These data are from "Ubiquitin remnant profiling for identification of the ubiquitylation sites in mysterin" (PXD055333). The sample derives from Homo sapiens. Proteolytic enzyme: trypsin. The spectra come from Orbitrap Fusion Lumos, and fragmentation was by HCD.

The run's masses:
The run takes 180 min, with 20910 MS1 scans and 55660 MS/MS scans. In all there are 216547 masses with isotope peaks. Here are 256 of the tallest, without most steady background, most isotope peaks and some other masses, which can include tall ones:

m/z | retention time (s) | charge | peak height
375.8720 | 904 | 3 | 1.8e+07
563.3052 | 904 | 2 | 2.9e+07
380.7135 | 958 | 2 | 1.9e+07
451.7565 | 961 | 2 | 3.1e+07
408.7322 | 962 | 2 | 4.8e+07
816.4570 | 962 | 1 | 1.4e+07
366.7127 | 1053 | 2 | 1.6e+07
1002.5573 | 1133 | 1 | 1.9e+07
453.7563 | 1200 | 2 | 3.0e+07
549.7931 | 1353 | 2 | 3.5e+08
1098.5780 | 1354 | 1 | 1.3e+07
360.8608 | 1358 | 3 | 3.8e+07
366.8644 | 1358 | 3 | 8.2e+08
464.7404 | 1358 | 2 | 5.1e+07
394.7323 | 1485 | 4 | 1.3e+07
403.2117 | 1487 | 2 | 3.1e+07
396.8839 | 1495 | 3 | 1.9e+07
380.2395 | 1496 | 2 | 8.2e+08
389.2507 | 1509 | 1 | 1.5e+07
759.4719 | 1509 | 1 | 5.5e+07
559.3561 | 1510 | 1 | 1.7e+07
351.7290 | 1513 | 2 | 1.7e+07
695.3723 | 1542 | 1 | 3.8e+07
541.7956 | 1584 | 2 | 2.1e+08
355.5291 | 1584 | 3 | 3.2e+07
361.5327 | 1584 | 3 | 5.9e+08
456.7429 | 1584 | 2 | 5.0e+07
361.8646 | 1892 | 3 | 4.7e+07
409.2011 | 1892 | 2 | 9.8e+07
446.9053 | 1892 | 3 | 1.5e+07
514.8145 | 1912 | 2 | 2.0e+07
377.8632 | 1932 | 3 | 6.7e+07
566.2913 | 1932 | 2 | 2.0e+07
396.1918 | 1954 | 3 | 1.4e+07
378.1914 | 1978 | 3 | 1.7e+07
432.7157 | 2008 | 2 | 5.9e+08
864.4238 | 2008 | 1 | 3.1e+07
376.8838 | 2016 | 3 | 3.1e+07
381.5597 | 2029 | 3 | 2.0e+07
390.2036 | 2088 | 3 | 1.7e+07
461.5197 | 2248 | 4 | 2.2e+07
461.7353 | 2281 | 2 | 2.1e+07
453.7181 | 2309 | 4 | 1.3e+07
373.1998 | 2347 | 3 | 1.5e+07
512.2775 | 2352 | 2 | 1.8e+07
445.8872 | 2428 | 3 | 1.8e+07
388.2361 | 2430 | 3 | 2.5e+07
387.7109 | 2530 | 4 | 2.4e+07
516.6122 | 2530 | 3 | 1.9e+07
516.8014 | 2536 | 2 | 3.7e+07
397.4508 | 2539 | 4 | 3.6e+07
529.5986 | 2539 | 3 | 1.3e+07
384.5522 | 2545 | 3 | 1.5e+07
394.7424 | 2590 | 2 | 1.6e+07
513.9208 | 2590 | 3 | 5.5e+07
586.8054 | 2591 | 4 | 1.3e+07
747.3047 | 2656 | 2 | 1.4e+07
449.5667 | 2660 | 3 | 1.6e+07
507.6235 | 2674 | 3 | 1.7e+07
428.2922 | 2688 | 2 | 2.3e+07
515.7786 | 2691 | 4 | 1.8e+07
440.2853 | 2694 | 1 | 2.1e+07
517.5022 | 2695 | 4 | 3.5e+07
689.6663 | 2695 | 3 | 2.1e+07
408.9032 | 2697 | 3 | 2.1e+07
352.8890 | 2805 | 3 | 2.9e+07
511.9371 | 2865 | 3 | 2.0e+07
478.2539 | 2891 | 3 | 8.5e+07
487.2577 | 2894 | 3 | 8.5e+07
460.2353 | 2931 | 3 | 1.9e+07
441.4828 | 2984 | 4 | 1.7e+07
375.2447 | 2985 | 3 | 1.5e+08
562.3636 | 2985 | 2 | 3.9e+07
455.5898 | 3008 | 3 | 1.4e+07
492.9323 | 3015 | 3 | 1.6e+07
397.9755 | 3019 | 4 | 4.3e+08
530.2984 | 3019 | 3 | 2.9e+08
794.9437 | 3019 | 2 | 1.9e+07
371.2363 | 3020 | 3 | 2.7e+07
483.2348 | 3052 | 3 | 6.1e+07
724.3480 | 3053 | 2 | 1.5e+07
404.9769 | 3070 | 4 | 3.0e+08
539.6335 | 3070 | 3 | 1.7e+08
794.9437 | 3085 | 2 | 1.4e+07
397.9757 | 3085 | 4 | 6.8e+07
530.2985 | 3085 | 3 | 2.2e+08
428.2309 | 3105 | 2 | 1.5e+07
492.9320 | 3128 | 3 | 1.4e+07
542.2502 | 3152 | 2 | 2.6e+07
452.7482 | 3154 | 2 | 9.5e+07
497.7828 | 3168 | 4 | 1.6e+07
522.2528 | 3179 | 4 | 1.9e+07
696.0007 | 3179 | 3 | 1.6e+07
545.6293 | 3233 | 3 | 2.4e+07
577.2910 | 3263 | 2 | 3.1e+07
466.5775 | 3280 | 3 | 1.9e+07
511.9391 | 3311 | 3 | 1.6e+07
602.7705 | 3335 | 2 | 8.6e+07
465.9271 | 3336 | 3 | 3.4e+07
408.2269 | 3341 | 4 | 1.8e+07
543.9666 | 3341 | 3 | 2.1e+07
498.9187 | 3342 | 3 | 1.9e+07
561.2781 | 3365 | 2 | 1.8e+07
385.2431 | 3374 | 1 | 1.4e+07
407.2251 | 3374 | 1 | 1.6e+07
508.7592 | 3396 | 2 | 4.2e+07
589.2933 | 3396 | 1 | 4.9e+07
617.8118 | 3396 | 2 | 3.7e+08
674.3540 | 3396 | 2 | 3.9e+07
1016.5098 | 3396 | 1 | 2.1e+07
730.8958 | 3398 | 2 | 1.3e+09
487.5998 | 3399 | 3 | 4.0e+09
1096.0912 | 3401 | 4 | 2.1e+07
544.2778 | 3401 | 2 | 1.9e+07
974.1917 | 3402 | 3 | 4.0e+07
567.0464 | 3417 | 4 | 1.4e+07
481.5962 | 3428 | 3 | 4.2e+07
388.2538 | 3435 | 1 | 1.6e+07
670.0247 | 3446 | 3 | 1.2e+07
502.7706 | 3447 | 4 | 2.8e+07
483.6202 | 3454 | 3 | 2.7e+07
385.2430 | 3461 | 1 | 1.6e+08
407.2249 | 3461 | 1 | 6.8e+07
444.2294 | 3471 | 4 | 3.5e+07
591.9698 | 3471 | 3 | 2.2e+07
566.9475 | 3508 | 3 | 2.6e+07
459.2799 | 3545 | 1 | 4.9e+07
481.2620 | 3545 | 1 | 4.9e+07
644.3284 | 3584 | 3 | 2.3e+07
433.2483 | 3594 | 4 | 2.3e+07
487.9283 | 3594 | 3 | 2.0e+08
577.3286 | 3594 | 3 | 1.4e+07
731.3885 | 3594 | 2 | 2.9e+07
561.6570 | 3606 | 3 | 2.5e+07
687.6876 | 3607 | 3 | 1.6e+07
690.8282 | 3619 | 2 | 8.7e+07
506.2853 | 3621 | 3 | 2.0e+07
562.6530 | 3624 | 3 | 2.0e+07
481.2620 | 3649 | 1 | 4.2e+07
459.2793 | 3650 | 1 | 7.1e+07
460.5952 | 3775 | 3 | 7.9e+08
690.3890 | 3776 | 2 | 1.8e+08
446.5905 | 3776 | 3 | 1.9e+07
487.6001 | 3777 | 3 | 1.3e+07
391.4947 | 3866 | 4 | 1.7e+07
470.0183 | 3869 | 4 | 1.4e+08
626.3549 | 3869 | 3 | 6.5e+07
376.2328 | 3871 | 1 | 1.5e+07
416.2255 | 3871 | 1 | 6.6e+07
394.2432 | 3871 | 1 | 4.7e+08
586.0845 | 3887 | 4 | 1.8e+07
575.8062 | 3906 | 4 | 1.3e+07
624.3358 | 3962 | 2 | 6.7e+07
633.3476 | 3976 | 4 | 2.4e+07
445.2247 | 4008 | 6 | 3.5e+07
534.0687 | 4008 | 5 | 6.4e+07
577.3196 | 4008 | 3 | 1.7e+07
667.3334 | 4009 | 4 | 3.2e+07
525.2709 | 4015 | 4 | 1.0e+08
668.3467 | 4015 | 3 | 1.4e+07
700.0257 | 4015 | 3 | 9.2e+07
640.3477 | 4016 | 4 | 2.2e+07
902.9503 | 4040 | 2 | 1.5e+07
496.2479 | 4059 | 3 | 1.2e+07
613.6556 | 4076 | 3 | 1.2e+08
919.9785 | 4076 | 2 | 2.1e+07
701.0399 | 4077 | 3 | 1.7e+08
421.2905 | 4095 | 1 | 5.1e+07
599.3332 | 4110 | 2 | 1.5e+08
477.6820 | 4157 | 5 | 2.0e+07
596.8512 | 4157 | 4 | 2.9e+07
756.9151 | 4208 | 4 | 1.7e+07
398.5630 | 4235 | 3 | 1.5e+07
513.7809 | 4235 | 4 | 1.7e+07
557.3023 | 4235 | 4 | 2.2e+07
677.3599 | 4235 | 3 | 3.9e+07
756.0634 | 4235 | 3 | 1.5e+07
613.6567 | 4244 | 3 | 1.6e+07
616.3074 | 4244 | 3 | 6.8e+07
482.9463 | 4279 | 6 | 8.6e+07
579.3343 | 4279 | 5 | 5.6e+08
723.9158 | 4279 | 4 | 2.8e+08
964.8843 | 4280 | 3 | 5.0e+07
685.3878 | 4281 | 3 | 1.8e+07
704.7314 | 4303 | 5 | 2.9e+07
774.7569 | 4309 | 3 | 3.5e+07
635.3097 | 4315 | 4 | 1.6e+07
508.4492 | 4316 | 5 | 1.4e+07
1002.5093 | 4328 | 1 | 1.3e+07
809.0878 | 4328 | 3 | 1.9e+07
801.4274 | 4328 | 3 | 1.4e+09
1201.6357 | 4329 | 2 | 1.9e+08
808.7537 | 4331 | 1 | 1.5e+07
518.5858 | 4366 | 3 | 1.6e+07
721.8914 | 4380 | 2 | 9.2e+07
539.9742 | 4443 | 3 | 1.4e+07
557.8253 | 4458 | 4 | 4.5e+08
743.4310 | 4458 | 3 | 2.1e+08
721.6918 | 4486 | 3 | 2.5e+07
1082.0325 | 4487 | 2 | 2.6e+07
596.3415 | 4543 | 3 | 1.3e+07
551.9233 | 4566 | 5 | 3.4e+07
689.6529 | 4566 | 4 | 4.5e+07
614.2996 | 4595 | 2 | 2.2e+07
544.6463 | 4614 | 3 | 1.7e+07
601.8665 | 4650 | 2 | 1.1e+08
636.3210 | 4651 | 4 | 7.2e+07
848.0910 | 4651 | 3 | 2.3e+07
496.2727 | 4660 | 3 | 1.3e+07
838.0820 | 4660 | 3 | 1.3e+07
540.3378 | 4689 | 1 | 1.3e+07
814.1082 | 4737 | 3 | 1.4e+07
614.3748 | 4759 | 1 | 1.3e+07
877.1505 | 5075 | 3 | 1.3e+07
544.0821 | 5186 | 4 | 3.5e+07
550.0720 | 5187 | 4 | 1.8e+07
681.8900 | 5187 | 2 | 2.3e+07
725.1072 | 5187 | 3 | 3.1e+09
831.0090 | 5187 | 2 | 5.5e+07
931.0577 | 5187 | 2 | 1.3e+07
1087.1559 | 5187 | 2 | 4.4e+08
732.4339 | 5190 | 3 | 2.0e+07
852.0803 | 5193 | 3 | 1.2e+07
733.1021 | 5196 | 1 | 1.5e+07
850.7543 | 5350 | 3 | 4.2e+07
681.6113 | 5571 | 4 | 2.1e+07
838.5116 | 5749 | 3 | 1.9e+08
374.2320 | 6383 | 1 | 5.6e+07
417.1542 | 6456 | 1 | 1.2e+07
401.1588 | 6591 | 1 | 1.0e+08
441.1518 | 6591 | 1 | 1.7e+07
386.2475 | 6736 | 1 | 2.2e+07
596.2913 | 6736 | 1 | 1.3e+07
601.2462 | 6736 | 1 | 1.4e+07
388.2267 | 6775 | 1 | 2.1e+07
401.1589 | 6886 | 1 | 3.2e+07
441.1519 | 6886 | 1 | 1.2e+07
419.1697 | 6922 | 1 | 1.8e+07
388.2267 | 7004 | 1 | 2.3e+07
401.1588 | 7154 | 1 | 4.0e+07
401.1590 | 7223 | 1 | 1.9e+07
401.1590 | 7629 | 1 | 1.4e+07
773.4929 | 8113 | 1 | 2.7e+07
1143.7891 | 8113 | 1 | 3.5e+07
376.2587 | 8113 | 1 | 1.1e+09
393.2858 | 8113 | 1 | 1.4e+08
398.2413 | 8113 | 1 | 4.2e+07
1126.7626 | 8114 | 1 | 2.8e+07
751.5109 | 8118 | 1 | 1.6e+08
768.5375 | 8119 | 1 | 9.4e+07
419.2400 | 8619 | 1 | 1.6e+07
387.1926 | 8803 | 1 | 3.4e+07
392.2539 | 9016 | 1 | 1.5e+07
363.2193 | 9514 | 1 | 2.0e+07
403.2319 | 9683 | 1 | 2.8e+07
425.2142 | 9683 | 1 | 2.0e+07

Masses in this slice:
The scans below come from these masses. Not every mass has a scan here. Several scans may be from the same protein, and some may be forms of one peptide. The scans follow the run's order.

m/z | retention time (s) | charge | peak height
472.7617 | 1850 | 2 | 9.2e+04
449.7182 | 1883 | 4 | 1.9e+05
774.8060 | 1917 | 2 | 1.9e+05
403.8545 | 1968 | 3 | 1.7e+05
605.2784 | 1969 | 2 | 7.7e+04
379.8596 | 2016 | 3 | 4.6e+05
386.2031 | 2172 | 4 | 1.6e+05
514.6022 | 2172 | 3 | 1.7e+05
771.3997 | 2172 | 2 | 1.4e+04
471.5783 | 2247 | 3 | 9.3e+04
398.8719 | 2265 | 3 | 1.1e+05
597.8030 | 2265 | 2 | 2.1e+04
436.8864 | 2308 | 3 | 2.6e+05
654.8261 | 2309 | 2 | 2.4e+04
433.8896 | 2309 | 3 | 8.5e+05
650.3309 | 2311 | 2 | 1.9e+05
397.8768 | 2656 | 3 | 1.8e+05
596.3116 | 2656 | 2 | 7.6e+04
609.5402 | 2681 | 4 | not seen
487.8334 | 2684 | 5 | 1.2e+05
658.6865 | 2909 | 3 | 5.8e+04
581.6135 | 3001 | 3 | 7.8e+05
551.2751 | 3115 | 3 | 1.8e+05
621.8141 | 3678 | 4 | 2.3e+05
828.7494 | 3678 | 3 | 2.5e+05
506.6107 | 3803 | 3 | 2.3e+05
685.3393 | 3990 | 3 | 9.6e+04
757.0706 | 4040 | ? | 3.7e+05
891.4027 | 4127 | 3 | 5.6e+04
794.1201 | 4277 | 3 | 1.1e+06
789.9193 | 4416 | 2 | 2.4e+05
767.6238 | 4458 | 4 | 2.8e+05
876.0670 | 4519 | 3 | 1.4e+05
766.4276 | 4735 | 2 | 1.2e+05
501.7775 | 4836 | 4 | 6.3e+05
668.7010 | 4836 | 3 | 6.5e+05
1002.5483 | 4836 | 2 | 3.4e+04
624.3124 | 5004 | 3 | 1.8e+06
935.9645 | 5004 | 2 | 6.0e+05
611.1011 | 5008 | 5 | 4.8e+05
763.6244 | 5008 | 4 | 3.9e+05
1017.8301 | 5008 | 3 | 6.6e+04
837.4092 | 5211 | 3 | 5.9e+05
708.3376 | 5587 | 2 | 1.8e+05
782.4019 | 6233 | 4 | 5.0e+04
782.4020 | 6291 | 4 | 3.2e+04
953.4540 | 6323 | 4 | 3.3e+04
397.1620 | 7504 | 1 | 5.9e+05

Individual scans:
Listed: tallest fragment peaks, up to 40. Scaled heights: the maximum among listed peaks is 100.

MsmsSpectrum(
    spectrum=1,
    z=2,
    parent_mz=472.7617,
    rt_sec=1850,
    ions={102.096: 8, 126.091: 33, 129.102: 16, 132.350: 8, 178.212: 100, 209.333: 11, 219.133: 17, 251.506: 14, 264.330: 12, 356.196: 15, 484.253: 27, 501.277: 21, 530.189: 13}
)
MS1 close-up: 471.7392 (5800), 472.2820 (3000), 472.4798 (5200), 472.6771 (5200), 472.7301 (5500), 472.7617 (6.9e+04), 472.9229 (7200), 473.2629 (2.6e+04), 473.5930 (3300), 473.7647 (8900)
Marked peaks: 219.133 [y2]
Top candidate: KK(+114.04)GNSPIS
Confidence in the match: outside chance
Other contenders: K(+114.04)KGNSPIS - outside chance
These differ only in where the modification sits.
From: Uncharacterized protein FLJ43738 (Q6ZUG5), if the peptide is right

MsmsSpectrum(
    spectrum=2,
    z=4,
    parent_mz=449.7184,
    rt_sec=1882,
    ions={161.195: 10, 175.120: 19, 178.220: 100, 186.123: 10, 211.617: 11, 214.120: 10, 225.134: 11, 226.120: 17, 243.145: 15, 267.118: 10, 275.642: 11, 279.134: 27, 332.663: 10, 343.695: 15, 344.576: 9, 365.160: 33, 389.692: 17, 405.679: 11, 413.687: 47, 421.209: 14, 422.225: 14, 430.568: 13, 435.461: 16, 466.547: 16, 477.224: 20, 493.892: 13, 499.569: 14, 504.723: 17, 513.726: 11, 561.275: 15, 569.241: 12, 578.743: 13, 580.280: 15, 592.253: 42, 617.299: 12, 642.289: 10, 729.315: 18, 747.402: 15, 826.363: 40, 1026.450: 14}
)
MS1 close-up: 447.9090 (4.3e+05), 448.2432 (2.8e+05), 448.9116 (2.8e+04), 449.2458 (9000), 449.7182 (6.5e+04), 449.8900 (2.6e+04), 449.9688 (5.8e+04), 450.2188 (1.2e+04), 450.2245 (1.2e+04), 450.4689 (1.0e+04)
Marked peaks: 175.120 [y1], 186.123 [b2], 214.120 [internal-VN], 365.160 [y6^2], 413.687 [y7^2], 435.461 [y14^4], 466.547 [y11^3], 477.224 [y4], 493.892 [b12^3], 504.723 [y9-H2O^2], 513.726 [y9^2], 569.241 [y10-H2O^2], 580.280 [y14^3], 592.253 [y5], 729.315 [y6], 826.363 [y7], 1026.450 [y9]
Top candidate: GKVNK(+114.04)EEAPHDC(+57.02)AAR
Confidence in the match: uncertain
Other contenders: GK(+114.04)VNKEEAPHDC(+57.02)AAR - uncertain
These differ only in where the modification sits.
From: m7GpppN-mRNA hydrolase (DCP2, Q8IU60)

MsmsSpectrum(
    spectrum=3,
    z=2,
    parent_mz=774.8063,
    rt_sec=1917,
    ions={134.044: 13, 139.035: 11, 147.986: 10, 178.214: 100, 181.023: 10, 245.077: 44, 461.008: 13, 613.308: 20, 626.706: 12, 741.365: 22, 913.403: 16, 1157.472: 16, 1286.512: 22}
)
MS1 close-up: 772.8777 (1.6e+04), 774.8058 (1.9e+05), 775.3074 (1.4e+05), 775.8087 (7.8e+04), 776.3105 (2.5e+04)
Marked peaks: 134.044 [y1], 245.077 [y2-H2O], 613.308 [b6], 741.365 [b8], 913.403 [b10], 1157.472 [b12], 1286.512 [b13]
Top candidate: K(+114.04)GQGGAGAGDDEEED
Confidence in the match: probable
From: Small ribosomal subunit protein uS4 (RPS9, P46781)

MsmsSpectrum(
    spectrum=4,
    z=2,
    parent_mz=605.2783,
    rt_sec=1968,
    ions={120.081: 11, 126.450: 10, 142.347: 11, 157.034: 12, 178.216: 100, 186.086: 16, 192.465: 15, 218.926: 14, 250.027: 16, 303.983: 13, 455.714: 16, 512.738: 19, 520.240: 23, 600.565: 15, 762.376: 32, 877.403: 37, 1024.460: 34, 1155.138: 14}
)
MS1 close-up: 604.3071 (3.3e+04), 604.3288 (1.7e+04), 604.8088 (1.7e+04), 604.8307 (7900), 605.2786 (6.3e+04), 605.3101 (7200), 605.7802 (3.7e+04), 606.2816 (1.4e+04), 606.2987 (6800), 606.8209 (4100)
Marked peaks: 120.081 [F immonium], 186.086 [b2], 512.738 [y7^2], 520.240 [y4], 762.376 [y5], 877.403 [y6], 1024.460 [y7]
Top candidate: ANFDK(+114.04)ESER
Confidence in the match: secure
From: Importin subunit beta-1 (KPNB1, Q14974)

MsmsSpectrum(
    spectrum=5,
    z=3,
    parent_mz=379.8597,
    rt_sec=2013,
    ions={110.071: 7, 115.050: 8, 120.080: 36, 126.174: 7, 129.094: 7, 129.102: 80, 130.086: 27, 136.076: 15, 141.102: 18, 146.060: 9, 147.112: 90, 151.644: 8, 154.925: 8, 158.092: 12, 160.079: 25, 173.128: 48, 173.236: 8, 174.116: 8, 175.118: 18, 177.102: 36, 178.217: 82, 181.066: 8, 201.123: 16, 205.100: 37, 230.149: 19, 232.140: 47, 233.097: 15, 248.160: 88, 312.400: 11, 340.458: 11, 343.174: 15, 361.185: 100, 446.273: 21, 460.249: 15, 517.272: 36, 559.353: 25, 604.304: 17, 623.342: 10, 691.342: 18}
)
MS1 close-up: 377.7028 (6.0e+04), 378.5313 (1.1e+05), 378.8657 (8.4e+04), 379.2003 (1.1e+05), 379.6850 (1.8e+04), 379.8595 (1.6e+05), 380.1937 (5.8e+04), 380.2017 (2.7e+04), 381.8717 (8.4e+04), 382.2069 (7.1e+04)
Marked peaks: 120.080 [F immonium], 158.092 [y1-NH3], 175.118 [y1], 177.102 [a2], 205.100 [b2], 232.140 [y2], 343.174 [y3-H2O], 361.185 [y3], 460.249 [y4], 517.272 [y5], 604.304 [y6], 691.342 [y7]
Top candidate: GFK(+114.04)SSGVEGR
Confidence in the match: secure
From: Hexokinase-2 (HK2, P52789)

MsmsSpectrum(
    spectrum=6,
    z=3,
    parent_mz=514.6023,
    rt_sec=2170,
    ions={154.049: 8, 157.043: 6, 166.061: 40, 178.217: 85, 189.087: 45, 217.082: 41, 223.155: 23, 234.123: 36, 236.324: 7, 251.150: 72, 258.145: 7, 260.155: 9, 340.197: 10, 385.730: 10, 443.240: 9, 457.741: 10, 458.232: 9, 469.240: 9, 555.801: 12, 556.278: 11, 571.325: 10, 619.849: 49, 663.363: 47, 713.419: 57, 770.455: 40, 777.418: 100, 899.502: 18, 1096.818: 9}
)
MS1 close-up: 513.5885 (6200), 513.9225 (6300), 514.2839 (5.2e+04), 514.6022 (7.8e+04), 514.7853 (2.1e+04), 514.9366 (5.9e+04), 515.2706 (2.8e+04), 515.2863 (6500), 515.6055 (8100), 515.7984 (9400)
Marked peaks: 189.087 [a2], 217.082 [b2], 385.730 [y6^2], 469.240 [internal-PK(+114.04)E], 556.278 [internal-ESPK(+114.04)], 571.325 [y8^2], 619.849 [y9^2], 663.363 [y10^2], 770.455 [y6], 899.502 [y7]
Top candidate: SESPK(+114.04)EPEQLRK
Confidence in the match: probable
From: Heterogeneous nuclear ribonucleoprotein A1 (HNRNPA1, P09651) (or a close relative)

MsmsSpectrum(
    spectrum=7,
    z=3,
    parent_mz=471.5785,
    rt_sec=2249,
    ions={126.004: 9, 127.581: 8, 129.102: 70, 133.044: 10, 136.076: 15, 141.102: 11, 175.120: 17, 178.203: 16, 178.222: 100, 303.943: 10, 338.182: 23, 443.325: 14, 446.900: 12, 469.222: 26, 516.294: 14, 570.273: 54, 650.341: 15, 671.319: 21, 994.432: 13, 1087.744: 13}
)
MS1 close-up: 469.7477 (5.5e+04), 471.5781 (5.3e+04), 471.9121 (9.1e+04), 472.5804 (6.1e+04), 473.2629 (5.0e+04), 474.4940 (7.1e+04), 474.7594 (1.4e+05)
Marked peaks: 136.076 [Y immonium], 175.120 [y1], 338.182 [y2], 469.222 [y3], 570.273 [y4], 671.319 [y5]
Top candidate: KLEK(+114.04)ETTMYR
Confidence in the match: probable
From: Alpha-taxilin (TXLNA, P40222)

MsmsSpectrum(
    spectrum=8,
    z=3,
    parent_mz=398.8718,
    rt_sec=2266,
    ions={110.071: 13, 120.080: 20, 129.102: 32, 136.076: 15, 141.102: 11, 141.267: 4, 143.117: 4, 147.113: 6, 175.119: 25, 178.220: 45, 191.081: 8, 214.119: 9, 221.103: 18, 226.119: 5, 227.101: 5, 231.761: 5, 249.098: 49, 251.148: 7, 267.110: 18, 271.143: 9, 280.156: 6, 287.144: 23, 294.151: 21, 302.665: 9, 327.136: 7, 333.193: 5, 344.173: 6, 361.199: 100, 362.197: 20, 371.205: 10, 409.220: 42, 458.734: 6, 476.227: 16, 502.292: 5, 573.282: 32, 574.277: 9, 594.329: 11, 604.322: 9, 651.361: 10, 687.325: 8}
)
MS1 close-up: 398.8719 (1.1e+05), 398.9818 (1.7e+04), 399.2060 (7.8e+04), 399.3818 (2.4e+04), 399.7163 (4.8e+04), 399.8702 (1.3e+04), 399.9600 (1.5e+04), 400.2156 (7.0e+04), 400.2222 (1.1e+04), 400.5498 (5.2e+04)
Marked peaks: 110.071 [H immonium], 175.119 [y1], 249.098 [b2-H2O], 267.110 [b2], 287.144 [y4^2], 302.665 [b5-H2O^2], 344.173 [y2-NH3], 361.199 [y2], 476.227 [y3], 573.282 [y4], 604.322 [b5-H2O], 687.325 [y5]
Top candidate: EHIKNPDWR
Confidence in the match: secure
From: Importin subunit beta-1 (KPNB1, Q14974)

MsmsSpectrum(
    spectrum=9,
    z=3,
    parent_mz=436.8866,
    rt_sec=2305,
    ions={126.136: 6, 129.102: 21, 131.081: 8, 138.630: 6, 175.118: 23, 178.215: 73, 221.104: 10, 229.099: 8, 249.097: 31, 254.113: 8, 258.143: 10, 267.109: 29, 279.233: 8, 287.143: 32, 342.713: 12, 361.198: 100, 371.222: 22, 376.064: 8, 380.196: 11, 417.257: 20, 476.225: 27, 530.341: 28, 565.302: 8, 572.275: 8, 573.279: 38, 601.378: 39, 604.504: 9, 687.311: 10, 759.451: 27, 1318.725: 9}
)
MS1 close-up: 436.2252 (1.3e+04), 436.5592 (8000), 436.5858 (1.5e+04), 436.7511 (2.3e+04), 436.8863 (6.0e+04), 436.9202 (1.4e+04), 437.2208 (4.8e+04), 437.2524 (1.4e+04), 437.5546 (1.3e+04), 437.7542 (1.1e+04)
Against scan 8, the neutral mass is about 114.04 Da heavier. Shared peaks include scan 8's b2, y1, y2, y3, y4 and y4^2.
Marked peaks: 175.118 [y1], 249.097 [b2-H2O], 267.109 [b2], 287.143 [y4^2], 361.198 [y2], 380.196 [b3], 476.225 [y3], 573.279 [y4]
Top candidate: EHIK(+114.04)NPDWR
Confidence in the match: secure
From: Importin subunit beta-1 (KPNB1, Q14974)

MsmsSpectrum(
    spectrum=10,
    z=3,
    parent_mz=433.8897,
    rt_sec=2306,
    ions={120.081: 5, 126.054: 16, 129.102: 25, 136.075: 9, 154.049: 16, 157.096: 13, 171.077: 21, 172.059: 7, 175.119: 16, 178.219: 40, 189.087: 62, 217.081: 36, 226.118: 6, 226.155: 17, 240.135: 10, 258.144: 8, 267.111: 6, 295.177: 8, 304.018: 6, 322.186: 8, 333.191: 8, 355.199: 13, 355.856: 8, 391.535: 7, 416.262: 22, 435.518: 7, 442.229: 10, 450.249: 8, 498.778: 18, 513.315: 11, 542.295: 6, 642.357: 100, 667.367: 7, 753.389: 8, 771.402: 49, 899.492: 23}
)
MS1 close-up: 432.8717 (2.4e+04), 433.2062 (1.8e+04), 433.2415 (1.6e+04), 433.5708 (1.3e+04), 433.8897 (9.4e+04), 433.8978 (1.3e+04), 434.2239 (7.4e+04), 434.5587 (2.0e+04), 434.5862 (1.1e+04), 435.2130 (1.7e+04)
Against scan 6, this peptide measures about 242.14 Da lighter. Recurring here: that scan's b2. Shifted by that mass, divided by the ion's charge: that scan's y8^2 to 450.249 (y7^2 here), y9^2 to 498.778 (y8^2 here), y10^2 to 542.295 (y9^2 here).
Marked peaks: 175.119 [y1], 189.087 [a2], 217.081 [b2], 226.155 [internal-PK], 240.135 [internal-KE-H2O], 258.144 [internal-KE], 355.199 [internal-PKE], 416.262 [y3], 442.229 [internal-ESPK], 450.249 [y7^2], 498.778 [y8^2], 542.295 [y9^2], 642.357 [y5], 753.389 [y6-H2O], 771.402 [y6], 899.492 [y7]
Top candidate: SESPKEPEQLR
Confidence in the match: secure
From: Heterogeneous nuclear ribonucleoprotein A1 (HNRNPA1, P09651) (or a close relative)

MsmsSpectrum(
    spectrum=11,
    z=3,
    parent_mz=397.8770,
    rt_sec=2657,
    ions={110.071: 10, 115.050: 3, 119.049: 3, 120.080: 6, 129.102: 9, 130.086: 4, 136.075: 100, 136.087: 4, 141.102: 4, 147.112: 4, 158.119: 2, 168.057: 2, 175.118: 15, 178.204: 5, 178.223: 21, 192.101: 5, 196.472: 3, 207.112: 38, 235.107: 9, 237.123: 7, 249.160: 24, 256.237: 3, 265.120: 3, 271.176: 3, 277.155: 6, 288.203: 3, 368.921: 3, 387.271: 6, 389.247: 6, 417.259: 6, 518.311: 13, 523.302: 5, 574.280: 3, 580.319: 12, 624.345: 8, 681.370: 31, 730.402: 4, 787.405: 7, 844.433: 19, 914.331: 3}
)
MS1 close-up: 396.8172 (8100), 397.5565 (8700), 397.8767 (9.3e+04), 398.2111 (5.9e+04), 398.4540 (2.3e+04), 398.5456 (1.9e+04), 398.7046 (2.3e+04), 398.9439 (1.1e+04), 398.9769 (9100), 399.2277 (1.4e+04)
Marked peaks: 136.075 [Y immonium], 175.118 [y1], 207.112 [a2], 235.107 [b2], 237.123 [internal-YT-CO], 249.160 [internal-YI-CO], 265.120 [internal-YT], 277.155 [internal-YI], 417.259 [y2], 580.319 [y3], 681.370 [y4], 844.433 [y5]
Top candidate: AYIYTYK(+114.04)R
Confidence in the match: secure
From: Cell death-inducing p53-target protein 1 (CDIP1, Q9H305)

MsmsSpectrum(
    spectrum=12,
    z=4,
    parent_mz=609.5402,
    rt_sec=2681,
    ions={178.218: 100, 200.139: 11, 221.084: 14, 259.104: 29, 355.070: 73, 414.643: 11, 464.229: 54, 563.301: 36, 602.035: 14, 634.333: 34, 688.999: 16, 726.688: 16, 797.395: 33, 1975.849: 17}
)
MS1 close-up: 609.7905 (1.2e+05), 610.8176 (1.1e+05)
Marked peaks: 200.139 [internal-AK], 259.104 [b3], 464.229 [y4], 563.301 [y5], 634.333 [y6], 797.395 [y7]
Top candidate: SGNLTEDDK(+114.04)HNNAKYAVSMAR
Confidence in the match: uncertain
Other contenders: SGNLTEDDKHNNAK(+114.04)YAVSMAR - outside chance
These differ only in where the modification sits.
From: Plastin-3 (PLS3, P13797)

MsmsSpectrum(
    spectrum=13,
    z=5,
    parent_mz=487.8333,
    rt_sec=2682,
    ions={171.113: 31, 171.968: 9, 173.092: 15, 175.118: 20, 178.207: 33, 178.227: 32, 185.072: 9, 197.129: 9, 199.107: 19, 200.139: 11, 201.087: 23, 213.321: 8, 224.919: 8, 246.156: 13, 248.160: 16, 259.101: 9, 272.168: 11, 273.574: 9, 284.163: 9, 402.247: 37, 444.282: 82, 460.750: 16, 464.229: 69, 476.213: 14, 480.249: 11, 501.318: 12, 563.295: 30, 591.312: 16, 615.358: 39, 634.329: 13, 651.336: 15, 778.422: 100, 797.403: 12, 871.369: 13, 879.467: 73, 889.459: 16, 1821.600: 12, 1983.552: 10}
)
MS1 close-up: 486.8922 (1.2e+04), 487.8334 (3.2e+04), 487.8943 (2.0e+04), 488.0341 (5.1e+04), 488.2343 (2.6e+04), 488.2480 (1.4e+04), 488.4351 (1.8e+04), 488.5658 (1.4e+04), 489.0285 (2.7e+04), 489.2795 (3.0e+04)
Marked peaks: 175.118 [y1], 246.156 [y2], 259.101 [b3], 464.229 [y4], 563.295 [y5], 634.329 [y6], 797.403 [y7]
Top candidate: SGNLTEDDK(+114.04)HNNAKYAVSMAR
Confidence in the match: favoured
Other contenders: SGNLTEDDKHNNAK(+114.04)YAVSMAR - outside chance
These differ only in where the modification sits.
From: Plastin-3 (PLS3, P13797)

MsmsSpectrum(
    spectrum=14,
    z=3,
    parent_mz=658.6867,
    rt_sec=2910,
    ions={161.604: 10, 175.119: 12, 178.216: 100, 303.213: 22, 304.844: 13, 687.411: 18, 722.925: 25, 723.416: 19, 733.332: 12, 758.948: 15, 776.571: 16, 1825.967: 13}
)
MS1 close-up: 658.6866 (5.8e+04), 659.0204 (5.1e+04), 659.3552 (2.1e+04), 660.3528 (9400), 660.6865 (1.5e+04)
Marked peaks: 175.119 [y1], 303.213 [y2], 687.411 [y10^2], 722.925 [y11^2]
Top candidate: ETNNAAIIMKIDK(+114.04)DKR
Confidence in the match: uncertain
Other contenders: ETNNAAIIMK(+114.04)IDKDKR - outside chance
These differ only in where the modification sits.
From: Glia maturation factor beta (GMFB, P60983)

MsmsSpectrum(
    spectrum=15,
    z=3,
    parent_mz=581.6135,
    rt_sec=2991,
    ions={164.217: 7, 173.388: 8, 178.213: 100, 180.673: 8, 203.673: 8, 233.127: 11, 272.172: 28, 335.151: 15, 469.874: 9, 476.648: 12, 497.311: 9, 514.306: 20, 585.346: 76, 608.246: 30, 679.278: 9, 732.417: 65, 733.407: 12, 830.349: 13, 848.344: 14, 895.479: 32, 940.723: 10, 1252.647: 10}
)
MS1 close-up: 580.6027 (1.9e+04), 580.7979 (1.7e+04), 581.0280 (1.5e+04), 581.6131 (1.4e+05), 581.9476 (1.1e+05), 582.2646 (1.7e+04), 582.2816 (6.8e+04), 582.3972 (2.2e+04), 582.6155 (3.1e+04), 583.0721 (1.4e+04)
Marked peaks: 272.172 [y2], 514.306 [y3], 585.346 [y4], 732.417 [y5], 830.349 [b10-H2O], 848.344 [b10], 895.479 [y6]
Top candidate: SSGPYGGGGQYFAK(+114.04)PR
Confidence in the match: probable
From: Heterogeneous nuclear ribonucleoprotein A1 (HNRNPA1, P09651)

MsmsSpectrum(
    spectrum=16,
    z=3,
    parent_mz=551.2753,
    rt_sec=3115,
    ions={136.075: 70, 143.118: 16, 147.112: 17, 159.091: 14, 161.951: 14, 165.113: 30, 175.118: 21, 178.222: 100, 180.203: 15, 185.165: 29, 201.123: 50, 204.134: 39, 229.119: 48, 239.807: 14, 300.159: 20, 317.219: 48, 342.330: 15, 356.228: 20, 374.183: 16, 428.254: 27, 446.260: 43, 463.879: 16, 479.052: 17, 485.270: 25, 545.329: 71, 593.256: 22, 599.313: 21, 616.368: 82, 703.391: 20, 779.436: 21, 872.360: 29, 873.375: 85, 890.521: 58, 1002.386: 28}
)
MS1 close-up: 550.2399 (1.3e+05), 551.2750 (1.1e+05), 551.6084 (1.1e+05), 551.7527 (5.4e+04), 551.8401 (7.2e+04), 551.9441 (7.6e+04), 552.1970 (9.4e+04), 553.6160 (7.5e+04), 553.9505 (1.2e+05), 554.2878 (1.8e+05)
Marked peaks: 136.075 [Y immonium], 147.112 [y1], 201.123 [internal-VE-CO], 204.134 [y2], 229.119 [internal-VE], 300.159 [b4^2], 317.219 [y3], 356.228 [b2], 428.254 [y4-H2O], 446.260 [y4], 485.270 [b3], 545.329 [y5], 599.313 [b4], 616.368 [y6], 779.436 [y7], 873.375 [b6]
Top candidate: K(+114.04)LENC(+57.02)NYAVELGK
Confidence in the match: probable
Other contenders: K(+114.04)IENC(+57.02)NYAVELGK - outside chance
These differ only by I and L, which have the same mass.
From: Plastin-3 (PLS3, P13797) (or a close relative)

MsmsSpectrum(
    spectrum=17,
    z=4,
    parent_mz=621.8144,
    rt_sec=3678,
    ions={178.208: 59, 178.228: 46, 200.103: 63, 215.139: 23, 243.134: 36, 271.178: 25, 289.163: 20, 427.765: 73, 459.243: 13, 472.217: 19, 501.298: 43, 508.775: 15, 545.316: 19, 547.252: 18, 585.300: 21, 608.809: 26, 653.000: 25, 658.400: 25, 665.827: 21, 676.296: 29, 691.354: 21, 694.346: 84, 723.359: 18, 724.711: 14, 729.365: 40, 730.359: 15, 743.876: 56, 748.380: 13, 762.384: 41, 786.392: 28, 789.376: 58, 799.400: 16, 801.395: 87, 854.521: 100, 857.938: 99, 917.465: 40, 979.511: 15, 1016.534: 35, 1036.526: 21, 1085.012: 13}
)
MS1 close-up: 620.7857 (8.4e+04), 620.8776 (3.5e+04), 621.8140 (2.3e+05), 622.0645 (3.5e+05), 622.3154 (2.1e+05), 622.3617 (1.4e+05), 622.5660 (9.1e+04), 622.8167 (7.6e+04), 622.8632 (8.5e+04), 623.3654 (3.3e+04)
Marked peaks: 200.103 [b3], 215.139 [internal-LE-CO], 243.134 [internal-LE], 289.163 [y2], 459.243 [y7^2], 472.217 [internal-DGGK(+114.04)], 508.775 [y8^2], 547.252 [y4], 608.809 [y10^2], 653.000 [y16^3], 665.827 [y11^2], 676.296 [y5], 694.346 [y12^2], 729.365 [y19^3], 743.876 [y13^2], 762.384 [y20^3], 789.376 [y6], 801.395 [y14^2], 857.938 [y15^2], 917.465 [y7], 1016.534 [y8], 1085.012 [y19-NH3^2]
Top candidate: GAAVDGGK(+114.04)LDVGNAEVKLEEENR
Confidence in the match: secure
From: B-cell receptor-associated protein 31 (BCAP31, P51572)

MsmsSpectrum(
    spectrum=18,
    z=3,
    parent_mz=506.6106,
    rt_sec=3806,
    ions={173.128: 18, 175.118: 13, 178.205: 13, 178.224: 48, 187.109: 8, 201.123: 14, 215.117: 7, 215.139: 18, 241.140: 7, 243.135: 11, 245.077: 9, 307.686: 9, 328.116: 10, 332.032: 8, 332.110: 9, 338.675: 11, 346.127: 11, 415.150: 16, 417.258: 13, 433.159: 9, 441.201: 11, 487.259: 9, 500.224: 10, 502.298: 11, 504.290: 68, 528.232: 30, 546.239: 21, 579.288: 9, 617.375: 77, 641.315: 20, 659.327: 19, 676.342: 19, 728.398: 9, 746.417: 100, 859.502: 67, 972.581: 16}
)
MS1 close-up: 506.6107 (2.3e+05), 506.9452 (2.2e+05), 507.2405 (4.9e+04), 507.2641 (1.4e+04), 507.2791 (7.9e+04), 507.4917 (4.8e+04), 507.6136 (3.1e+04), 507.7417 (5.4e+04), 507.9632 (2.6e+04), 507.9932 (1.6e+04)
Marked peaks: 173.128 [a2], 175.118 [y1], 201.123 [b2], 215.139 [internal-TL], 243.135 [internal-LE], 245.077 [internal-DE], 328.116 [internal-DET-H2O], 332.110 [internal-SDE], 346.127 [internal-DET], 417.258 [y2], 433.159 [internal-SDET], 487.259 [y3-NH3], 504.290 [y3], 528.232 [b5-H2O], 546.239 [b5], 617.375 [y4], 641.315 [b6-H2O], 659.327 [b6], 746.417 [y5], 859.502 [y6], 972.581 [y7]
Top candidate: LSDETLLEISK(+114.04)R
Confidence in the match: secure
From: Hexokinase-2 (HK2, P52789)

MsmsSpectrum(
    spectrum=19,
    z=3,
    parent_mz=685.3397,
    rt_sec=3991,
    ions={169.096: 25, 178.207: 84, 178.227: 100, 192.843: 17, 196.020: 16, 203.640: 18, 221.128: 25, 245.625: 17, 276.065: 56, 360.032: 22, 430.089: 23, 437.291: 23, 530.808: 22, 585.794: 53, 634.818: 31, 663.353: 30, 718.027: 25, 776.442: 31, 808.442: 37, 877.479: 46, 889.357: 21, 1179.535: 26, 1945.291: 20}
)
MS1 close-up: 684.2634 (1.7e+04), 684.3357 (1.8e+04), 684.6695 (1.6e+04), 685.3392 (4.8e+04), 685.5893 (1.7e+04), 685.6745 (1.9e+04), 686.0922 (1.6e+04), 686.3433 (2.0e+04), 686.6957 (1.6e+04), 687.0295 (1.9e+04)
Marked peaks: 276.065 [b2], 663.353 [y5], 776.442 [y6], 808.442 [y13^2], 877.479 [y7]
Top candidate: DC(+57.02)YPAVQK(+114.04)TTLVIM(+15.99)ER
Confidence in the match: probable
From: Importin subunit beta-1 (KPNB1, Q14974)

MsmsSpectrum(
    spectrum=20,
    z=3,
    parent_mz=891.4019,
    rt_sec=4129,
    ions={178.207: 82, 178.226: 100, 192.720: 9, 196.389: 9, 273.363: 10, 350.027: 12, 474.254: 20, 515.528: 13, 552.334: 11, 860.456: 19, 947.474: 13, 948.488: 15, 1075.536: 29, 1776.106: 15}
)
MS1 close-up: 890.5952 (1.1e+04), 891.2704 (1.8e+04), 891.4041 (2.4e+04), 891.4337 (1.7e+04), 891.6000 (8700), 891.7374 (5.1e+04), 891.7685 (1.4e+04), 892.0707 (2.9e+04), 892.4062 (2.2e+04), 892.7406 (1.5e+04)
Marked peaks: 474.254 [y4], 860.456 [y7], 947.474 [y8], 1075.536 [y10]
Top candidate: INC(+57.02)NIFSYDYSGYGASSGK(+114.04)PTEK
Confidence in the match: uncertain
From: Alpha/beta hydrolase domain-containing protein 17B (ABHD17B, Q5VST6), if the peptide is right

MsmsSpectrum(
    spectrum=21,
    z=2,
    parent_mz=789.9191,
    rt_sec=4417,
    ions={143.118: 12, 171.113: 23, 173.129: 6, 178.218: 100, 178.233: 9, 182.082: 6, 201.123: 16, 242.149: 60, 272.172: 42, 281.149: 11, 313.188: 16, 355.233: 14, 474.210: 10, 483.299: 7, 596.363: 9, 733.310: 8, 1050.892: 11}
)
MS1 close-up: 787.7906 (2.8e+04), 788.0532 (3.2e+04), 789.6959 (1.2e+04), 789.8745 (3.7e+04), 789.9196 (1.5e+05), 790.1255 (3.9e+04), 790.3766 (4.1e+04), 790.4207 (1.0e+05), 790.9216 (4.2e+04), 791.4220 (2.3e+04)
Marked peaks: 143.118 [a2], 171.113 [b2], 182.082 [y1], 242.149 [b3], 281.149 [y2], 313.188 [internal-ALQ], 355.233 [b4], 474.210 [internal-C(+57.02)K(+114.04)A]
Top candidate: GIALQLC(+57.02)K(+114.04)AGATVY
Confidence in the match: probable
From: Dehydrogenase/reductase SDR family member 1 (DHRS1, Q96LJ7)

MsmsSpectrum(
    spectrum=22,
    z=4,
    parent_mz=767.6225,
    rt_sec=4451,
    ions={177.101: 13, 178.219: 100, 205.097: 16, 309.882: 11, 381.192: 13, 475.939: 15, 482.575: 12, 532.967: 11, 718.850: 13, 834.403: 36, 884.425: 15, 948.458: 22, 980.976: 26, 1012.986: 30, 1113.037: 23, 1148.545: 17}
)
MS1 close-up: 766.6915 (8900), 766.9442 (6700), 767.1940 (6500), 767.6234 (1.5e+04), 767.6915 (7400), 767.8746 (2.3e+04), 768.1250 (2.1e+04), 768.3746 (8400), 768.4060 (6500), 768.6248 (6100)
Marked peaks: 177.101 [a2], 205.097 [b2], 834.403 [y14^2], 948.458 [y16^2], 980.976 [y17-CH4SO^2], 1012.986 [y17^2], 1113.037 [y19^2]
Top candidate: GFGFVTYATVEEVDAAM(+15.99)NARPHK(+114.04)VDGR
Confidence in the match: uncertain
From: Heterogeneous nuclear ribonucleoprotein A1 (HNRNPA1, P09651) (or a close relative), if the peptide is right

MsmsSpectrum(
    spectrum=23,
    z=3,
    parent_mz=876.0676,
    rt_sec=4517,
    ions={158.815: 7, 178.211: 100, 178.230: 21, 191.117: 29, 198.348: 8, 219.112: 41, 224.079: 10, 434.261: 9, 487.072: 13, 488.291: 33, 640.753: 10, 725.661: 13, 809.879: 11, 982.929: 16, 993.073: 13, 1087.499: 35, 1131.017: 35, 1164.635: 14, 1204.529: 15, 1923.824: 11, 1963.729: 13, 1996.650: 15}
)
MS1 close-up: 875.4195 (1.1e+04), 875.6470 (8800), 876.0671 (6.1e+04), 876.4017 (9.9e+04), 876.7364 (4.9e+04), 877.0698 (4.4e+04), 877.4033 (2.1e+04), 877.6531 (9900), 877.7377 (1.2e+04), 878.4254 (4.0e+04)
Marked peaks: 191.117 [a2], 219.112 [b2], 488.291 [y4], 809.879 [y12^2], 1087.499 [y17^2], 1131.017 [y18^2], 1204.529 [y19^2]
Top candidate: FAFSPLSEEEEEDEQK(+114.04)EPMLK
Confidence in the match: probable
From: Transmembrane protein 87A (TMEM87A, Q8NBN3)

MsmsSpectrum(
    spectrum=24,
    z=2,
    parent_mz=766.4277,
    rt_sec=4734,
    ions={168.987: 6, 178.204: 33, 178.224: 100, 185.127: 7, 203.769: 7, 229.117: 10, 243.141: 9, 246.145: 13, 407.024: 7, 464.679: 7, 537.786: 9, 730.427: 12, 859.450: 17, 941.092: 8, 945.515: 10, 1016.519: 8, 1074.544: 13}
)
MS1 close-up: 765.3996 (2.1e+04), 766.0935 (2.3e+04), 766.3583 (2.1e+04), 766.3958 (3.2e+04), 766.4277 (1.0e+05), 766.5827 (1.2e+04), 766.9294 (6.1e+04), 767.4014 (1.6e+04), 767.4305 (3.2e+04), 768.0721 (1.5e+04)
Marked peaks: 229.117 [y2-NH3], 246.145 [y2], 537.786 [b8^2], 730.427 [b5], 945.515 [b7], 1074.544 [b8]
Top candidate: LK(+114.04)QFVSQELVNL
Confidence in the match: probable
From: Alpha/beta hydrolase domain-containing protein 17B (ABHD17B, Q5VST6)

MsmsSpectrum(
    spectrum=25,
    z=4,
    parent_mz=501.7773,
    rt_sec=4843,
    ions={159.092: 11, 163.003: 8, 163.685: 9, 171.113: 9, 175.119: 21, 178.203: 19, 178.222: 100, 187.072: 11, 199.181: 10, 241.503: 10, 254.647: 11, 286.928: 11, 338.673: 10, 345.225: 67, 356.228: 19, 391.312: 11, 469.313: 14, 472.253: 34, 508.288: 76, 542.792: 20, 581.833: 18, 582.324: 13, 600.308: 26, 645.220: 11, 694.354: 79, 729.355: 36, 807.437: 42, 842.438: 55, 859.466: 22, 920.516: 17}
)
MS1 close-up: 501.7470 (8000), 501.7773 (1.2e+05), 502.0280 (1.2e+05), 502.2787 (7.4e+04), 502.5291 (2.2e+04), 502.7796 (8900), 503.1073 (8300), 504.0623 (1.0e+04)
Marked peaks: 171.113 [internal-IG], 175.119 [y1], 187.072 [internal-GE], 254.647 [y4^2], 338.673 [y6-H2O^2], 345.225 [y3], 356.228 [internal-LK(+114.04)], 469.313 [internal-LK(+114.04)L], 472.253 [b4], 508.288 [y4], 542.792 [b8^2], 581.833 [y9^2], 600.308 [b5], 694.354 [y6], 729.355 [b6], 807.437 [y7], 842.438 [b7], 920.516 [y8]
Top candidate: SRLDQELK(+114.04)LIGEYGLR
Confidence in the match: secure
From: Small ribosomal subunit protein uS4 (RPS9, P46781)

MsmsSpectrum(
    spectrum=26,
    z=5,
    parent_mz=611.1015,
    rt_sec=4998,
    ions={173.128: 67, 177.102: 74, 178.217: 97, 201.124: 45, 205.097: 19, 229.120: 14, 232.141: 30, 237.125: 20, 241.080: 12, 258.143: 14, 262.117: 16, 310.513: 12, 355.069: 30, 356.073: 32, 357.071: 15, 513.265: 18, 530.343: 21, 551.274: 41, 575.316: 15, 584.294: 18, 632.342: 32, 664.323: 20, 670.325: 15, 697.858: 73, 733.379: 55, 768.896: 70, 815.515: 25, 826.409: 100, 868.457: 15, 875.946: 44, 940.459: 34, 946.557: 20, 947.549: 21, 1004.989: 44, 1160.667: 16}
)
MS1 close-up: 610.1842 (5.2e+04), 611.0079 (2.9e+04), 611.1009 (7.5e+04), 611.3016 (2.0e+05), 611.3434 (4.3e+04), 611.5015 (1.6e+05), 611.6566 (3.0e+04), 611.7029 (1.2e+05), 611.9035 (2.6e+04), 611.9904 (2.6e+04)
Marked peaks: 173.128 [internal-VT-CO], 177.102 [a2], 201.124 [internal-VT], 205.097 [b2], 229.120 [internal-VE], 232.141 [y2], 262.117 [b3], 551.274 [y14^3], 575.316 [y9^2], 584.294 [y15^3], 632.342 [y10^2], 670.325 [y17^3], 697.858 [y11^2], 733.379 [y12^2], 768.896 [y13^2], 826.409 [y14^2], 875.946 [y15^2], 940.459 [y16^2], 1004.989 [y17^2]
Top candidate: GFGFVTYATVEEVDAAMNARPHK(+114.04)VDGR
Confidence in the match: probable
From: Heterogeneous nuclear ribonucleoprotein A1 (HNRNPA1, P09651) (or a close relative)

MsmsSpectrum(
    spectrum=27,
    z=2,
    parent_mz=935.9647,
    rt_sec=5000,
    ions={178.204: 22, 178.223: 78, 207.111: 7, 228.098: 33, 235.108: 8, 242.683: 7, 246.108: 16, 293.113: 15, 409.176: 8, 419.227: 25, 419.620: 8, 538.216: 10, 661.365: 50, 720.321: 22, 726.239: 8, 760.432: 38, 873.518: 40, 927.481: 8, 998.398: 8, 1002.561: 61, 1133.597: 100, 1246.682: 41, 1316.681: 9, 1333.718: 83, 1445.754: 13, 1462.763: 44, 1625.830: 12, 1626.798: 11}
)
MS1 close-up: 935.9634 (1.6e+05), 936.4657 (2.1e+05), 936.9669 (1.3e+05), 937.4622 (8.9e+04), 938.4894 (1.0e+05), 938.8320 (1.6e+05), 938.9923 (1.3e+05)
Marked peaks: 228.098 [b3-H2O], 235.108 [internal-AY], 246.108 [b3], 293.113 [internal-YE], 409.176 [b4], 419.227 [y4], 538.216 [b5], 661.365 [y5], 720.321 [b7-H2O], 760.432 [y6], 873.518 [y7], 1002.561 [y8], 1133.597 [y9], 1246.682 [y10], 1316.681 [y11-NH3], 1333.718 [y11], 1462.763 [y12], 1625.830 [y13]
Top candidate: SSAYESLMEIVK(+114.04)NSAK
Confidence in the match: secure
From: Importin subunit beta-1 (KPNB1, Q14974)

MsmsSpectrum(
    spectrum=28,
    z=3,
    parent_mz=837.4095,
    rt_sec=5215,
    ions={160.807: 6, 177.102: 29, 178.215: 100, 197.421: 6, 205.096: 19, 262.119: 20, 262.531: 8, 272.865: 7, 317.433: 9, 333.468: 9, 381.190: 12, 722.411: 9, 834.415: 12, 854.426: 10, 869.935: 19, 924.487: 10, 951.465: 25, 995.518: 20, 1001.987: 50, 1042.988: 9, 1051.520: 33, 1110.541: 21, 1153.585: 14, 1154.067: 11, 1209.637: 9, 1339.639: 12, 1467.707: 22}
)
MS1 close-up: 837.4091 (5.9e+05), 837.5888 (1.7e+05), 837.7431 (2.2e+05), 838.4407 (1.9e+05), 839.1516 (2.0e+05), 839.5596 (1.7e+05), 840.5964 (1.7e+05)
Marked peaks: 177.102 [a2], 205.096 [b2], 262.119 [b3], 722.411 [y6], 834.415 [y15^2], 869.935 [y16^2], 924.487 [y8], 951.465 [y17^2], 995.518 [y9], 1001.987 [y18^2], 1051.520 [y19^2], 1110.541 [y10], 1153.585 [y21^2], 1209.637 [y11], 1467.707 [y13]
Top candidate: GFGFVTYATVEEVDAAMNARPHK
Confidence in the match: secure
From: Heterogeneous nuclear ribonucleoprotein A1 (HNRNPA1, P09651) (or a close relative)

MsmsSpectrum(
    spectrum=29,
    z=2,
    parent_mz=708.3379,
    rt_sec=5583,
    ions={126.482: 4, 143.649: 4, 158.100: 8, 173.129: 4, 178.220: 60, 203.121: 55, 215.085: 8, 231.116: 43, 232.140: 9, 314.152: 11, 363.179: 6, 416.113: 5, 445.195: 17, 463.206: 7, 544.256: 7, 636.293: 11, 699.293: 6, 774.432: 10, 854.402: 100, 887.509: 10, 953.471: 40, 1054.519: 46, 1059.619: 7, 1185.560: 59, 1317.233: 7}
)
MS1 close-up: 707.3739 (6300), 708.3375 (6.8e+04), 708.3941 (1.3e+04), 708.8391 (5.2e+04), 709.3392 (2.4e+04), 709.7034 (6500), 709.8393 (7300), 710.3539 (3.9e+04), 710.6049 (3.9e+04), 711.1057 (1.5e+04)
Marked peaks: 203.121 [a2], 231.116 [b2], 232.140 [y2], 363.179 [y3], 445.195 [b4-H2O], 463.206 [b4], 544.256 [b5-H2O], 636.293 [y5], 854.402 [y7], 953.471 [y8], 1054.519 [y9], 1185.560 [y10]
Top candidate: MVMTVFAC(+57.02)LMGR
Confidence in the match: secure
From: Plastin-3 (PLS3, P13797)

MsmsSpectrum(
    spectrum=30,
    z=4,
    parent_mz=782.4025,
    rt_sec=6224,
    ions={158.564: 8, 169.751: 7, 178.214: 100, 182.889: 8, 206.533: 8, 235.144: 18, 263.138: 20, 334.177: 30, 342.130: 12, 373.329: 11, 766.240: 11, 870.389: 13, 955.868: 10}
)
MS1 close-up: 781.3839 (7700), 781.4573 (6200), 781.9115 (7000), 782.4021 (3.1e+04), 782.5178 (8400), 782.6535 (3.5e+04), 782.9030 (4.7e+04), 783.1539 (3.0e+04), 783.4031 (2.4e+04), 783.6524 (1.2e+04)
Marked peaks: 235.144 [a2], 263.138 [b2], 334.177 [b3], 342.130 [internal-PED], 870.389 [y7]
Top candidate: VYALPEDLVEVKPK(+114.04)MVMTVFAC(+57.02)LM(+15.99)GR
Confidence in the match: outside chance
Other contenders: VYALPEDLVEVK(+114.04)PKMVMTVFAC(+57.02)LM(+15.99)GR - outside chance
These differ only in where the modification sits.
From: Plastin-3 (PLS3, P13797), if the peptide is right

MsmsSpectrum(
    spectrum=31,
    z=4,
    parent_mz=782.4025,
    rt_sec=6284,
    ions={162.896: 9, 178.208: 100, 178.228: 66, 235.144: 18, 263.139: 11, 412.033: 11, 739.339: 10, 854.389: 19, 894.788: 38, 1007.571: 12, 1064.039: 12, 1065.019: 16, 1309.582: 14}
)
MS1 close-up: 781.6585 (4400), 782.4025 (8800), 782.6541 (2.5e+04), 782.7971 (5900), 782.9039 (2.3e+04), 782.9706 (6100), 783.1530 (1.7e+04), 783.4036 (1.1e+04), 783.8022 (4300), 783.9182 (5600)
Marked peaks: 235.144 [a2], 263.139 [b2], 854.389 [y7], 1064.039 [y17^2]
Top candidate: VYALPEDLVEVK(+114.04)PKMVM(+15.99)TVFAC(+57.02)LMGR
Confidence in the match: outside chance
Other contenders: VYALPEDLVEVKPK(+114.04)M(+15.99)VMTVFAC(+57.02)LMGR - outside chance; VYALPEDLVEVK(+114.04)PKM(+15.99)VMTVFAC(+57.02)LMGR - outside chance
These differ only in where the modification sits.
From: Plastin-3 (PLS3, P13797), if the peptide is right

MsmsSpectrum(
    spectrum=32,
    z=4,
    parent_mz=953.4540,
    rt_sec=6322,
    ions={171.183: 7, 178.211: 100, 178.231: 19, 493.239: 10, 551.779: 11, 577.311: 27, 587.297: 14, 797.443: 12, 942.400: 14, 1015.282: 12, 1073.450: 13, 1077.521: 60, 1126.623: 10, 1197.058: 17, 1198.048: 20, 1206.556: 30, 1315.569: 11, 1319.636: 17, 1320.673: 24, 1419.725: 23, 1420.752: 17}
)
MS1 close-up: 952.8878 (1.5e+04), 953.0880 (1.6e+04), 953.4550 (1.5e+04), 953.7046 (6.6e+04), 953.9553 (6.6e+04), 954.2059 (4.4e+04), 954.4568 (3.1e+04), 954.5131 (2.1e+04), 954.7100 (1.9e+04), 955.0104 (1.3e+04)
Marked peaks: -
Top candidate: none found

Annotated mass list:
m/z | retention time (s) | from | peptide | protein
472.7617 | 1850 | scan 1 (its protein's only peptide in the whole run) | KK(+114.04)GNSPIS (only a guess) | Uncharacterized protein FLJ43738 (Q6ZUG5), if the peptide is right (rests on one peptide)
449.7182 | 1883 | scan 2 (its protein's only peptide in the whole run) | GKVNK(+114.04)EEAPHDC(+57.02)AAR (site uncertain) | DCP2 (rests on one peptide)
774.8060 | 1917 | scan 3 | K(+114.04)GQGGAGAGDDEEED | RPS9
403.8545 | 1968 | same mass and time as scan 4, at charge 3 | ANFDK(+114.04)ESER | KPNB1
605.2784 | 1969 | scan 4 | ANFDK(+114.04)ESER | KPNB1
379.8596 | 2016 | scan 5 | GFK(+114.04)SSGVEGR | HK2
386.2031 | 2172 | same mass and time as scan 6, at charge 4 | SESPK(+114.04)EPEQLRK | HNRNPA1 (or a close relative)
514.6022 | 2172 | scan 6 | SESPK(+114.04)EPEQLRK | HNRNPA1 (or a close relative)
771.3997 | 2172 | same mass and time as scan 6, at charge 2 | SESPK(+114.04)EPEQLRK | HNRNPA1 (or a close relative)
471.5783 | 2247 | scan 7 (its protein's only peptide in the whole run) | KLEK(+114.04)ETTMYR | TXLNA (rests on one peptide)
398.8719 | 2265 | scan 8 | EHIKNPDWR | KPNB1
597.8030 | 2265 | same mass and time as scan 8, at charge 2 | EHIKNPDWR | KPNB1
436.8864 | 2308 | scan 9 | EHIK(+114.04)NPDWR | KPNB1
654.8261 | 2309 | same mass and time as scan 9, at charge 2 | EHIK(+114.04)NPDWR | KPNB1
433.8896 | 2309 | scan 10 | SESPKEPEQLR | HNRNPA1 (or a close relative)
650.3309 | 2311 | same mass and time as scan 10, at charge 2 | SESPKEPEQLR | HNRNPA1 (or a close relative)
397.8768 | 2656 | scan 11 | AYIYTYK(+114.04)R | CDIP1
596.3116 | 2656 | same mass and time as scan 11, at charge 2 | AYIYTYK(+114.04)R | CDIP1
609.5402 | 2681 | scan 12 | SGNLTEDDK(+114.04)HNNAKYAVSMAR (site uncertain) | PLS3
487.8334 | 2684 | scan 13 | SGNLTEDDK(+114.04)HNNAKYAVSMAR (site uncertain) | PLS3
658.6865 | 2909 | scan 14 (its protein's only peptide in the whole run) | ETNNAAIIMKIDK(+114.04)DKR (site uncertain) | GMFB (rests on one peptide)
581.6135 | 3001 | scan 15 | SSGPYGGGGQYFAK(+114.04)PR | HNRNPA1
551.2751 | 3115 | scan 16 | K(+114.04)LENC(+57.02)NYAVELGK | PLS3 (or a close relative)
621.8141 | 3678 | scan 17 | GAAVDGGK(+114.04)LDVGNAEVKLEEENR | BCAP31
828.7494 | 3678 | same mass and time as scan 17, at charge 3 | GAAVDGGK(+114.04)LDVGNAEVKLEEENR | BCAP31
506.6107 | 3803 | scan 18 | LSDETLLEISK(+114.04)R | HK2
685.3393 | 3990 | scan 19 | DC(+57.02)YPAVQK(+114.04)TTLVIM(+15.99)ER | KPNB1
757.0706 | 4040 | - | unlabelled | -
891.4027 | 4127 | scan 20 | INC(+57.02)NIFSYDYSGYGASSGK(+114.04)PTEK (uncertain) | ABHD17B, if the peptide is right
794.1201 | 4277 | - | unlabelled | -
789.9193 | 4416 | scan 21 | GIALQLC(+57.02)K(+114.04)AGATVY | DHRS1
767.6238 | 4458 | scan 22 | GFGFVTYATVEEVDAAM(+15.99)NARPHK(+114.04)VDGR (uncertain) | HNRNPA1 (or a close relative), if the peptide is right
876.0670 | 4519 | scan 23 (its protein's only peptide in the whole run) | FAFSPLSEEEEEDEQK(+114.04)EPMLK | TMEM87A (rests on one peptide)
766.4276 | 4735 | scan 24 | LK(+114.04)QFVSQELVNL | ABHD17B
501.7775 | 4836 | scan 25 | SRLDQELK(+114.04)LIGEYGLR | RPS9
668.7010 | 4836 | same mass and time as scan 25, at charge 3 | SRLDQELK(+114.04)LIGEYGLR | RPS9
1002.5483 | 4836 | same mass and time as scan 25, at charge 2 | SRLDQELK(+114.04)LIGEYGLR | RPS9
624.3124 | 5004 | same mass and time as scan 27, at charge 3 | SSAYESLMEIVK(+114.04)NSAK | KPNB1
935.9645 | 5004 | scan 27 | SSAYESLMEIVK(+114.04)NSAK | KPNB1
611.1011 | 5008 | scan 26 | GFGFVTYATVEEVDAAMNARPHK(+114.04)VDGR | HNRNPA1 (or a close relative)
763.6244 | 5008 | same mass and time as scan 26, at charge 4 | GFGFVTYATVEEVDAAMNARPHK(+114.04)VDGR | HNRNPA1 (or a close relative)
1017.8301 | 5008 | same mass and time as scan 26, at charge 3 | GFGFVTYATVEEVDAAMNARPHK(+114.04)VDGR | HNRNPA1 (or a close relative)
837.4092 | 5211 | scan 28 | GFGFVTYATVEEVDAAMNARPHK | HNRNPA1 (or a close relative)
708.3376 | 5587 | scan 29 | MVMTVFAC(+57.02)LMGR | PLS3
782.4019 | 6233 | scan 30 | VYALPEDLVEVKPK(+114.04)MVMTVFAC(+57.02)LM(+15.99)GR (only a guess) | PLS3, if the peptide is right
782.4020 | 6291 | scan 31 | VYALPEDLVEVK(+114.04)PKMVM(+15.99)TVFAC(+57.02)LMGR (only a guess) | PLS3, if the peptide is right
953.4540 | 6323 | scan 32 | unlabelled | -
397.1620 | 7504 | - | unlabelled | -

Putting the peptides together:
- Scans 3 and 25: 2 peptides of Small ribosomal subunit protein uS4 (RPS9, P46781). These scans cover residues 23-38 and 180-194 of its 194 residues.
- Scans 4, 8, 9, 19 and 27: 4 peptides of Importin subunit beta-1 (KPNB1, Q14974). These scans cover residues 207-215, 373-381 and 526-557 of its 876 residues.
- Scans 5 and 18: 2 peptides of Hexokinase-2 (HK2, P52789). These scans cover residues 31-42 and 174-183 of its 917 residues.
- Scans 6, 10, 15, 26 and 28: 5 peptides of Heterogeneous nuclear ribonucleoprotein A1 (HNRNPA1, P09651). These scans cover residues 4-15, 56-82 and 337-352 of its 372 residues. 4 of the peptides could also come from a close relative. Scan 22 may belong here too.
- Scans 12, 13, 16 and 29: 3 peptides of Plastin-3 (PLS3, P13797). These scans cover residues 459-471, 574-594 and 614-625 of its 630 residues. 1 of the peptides could also come from a close relative. Scans 30 and 31 may belong here too.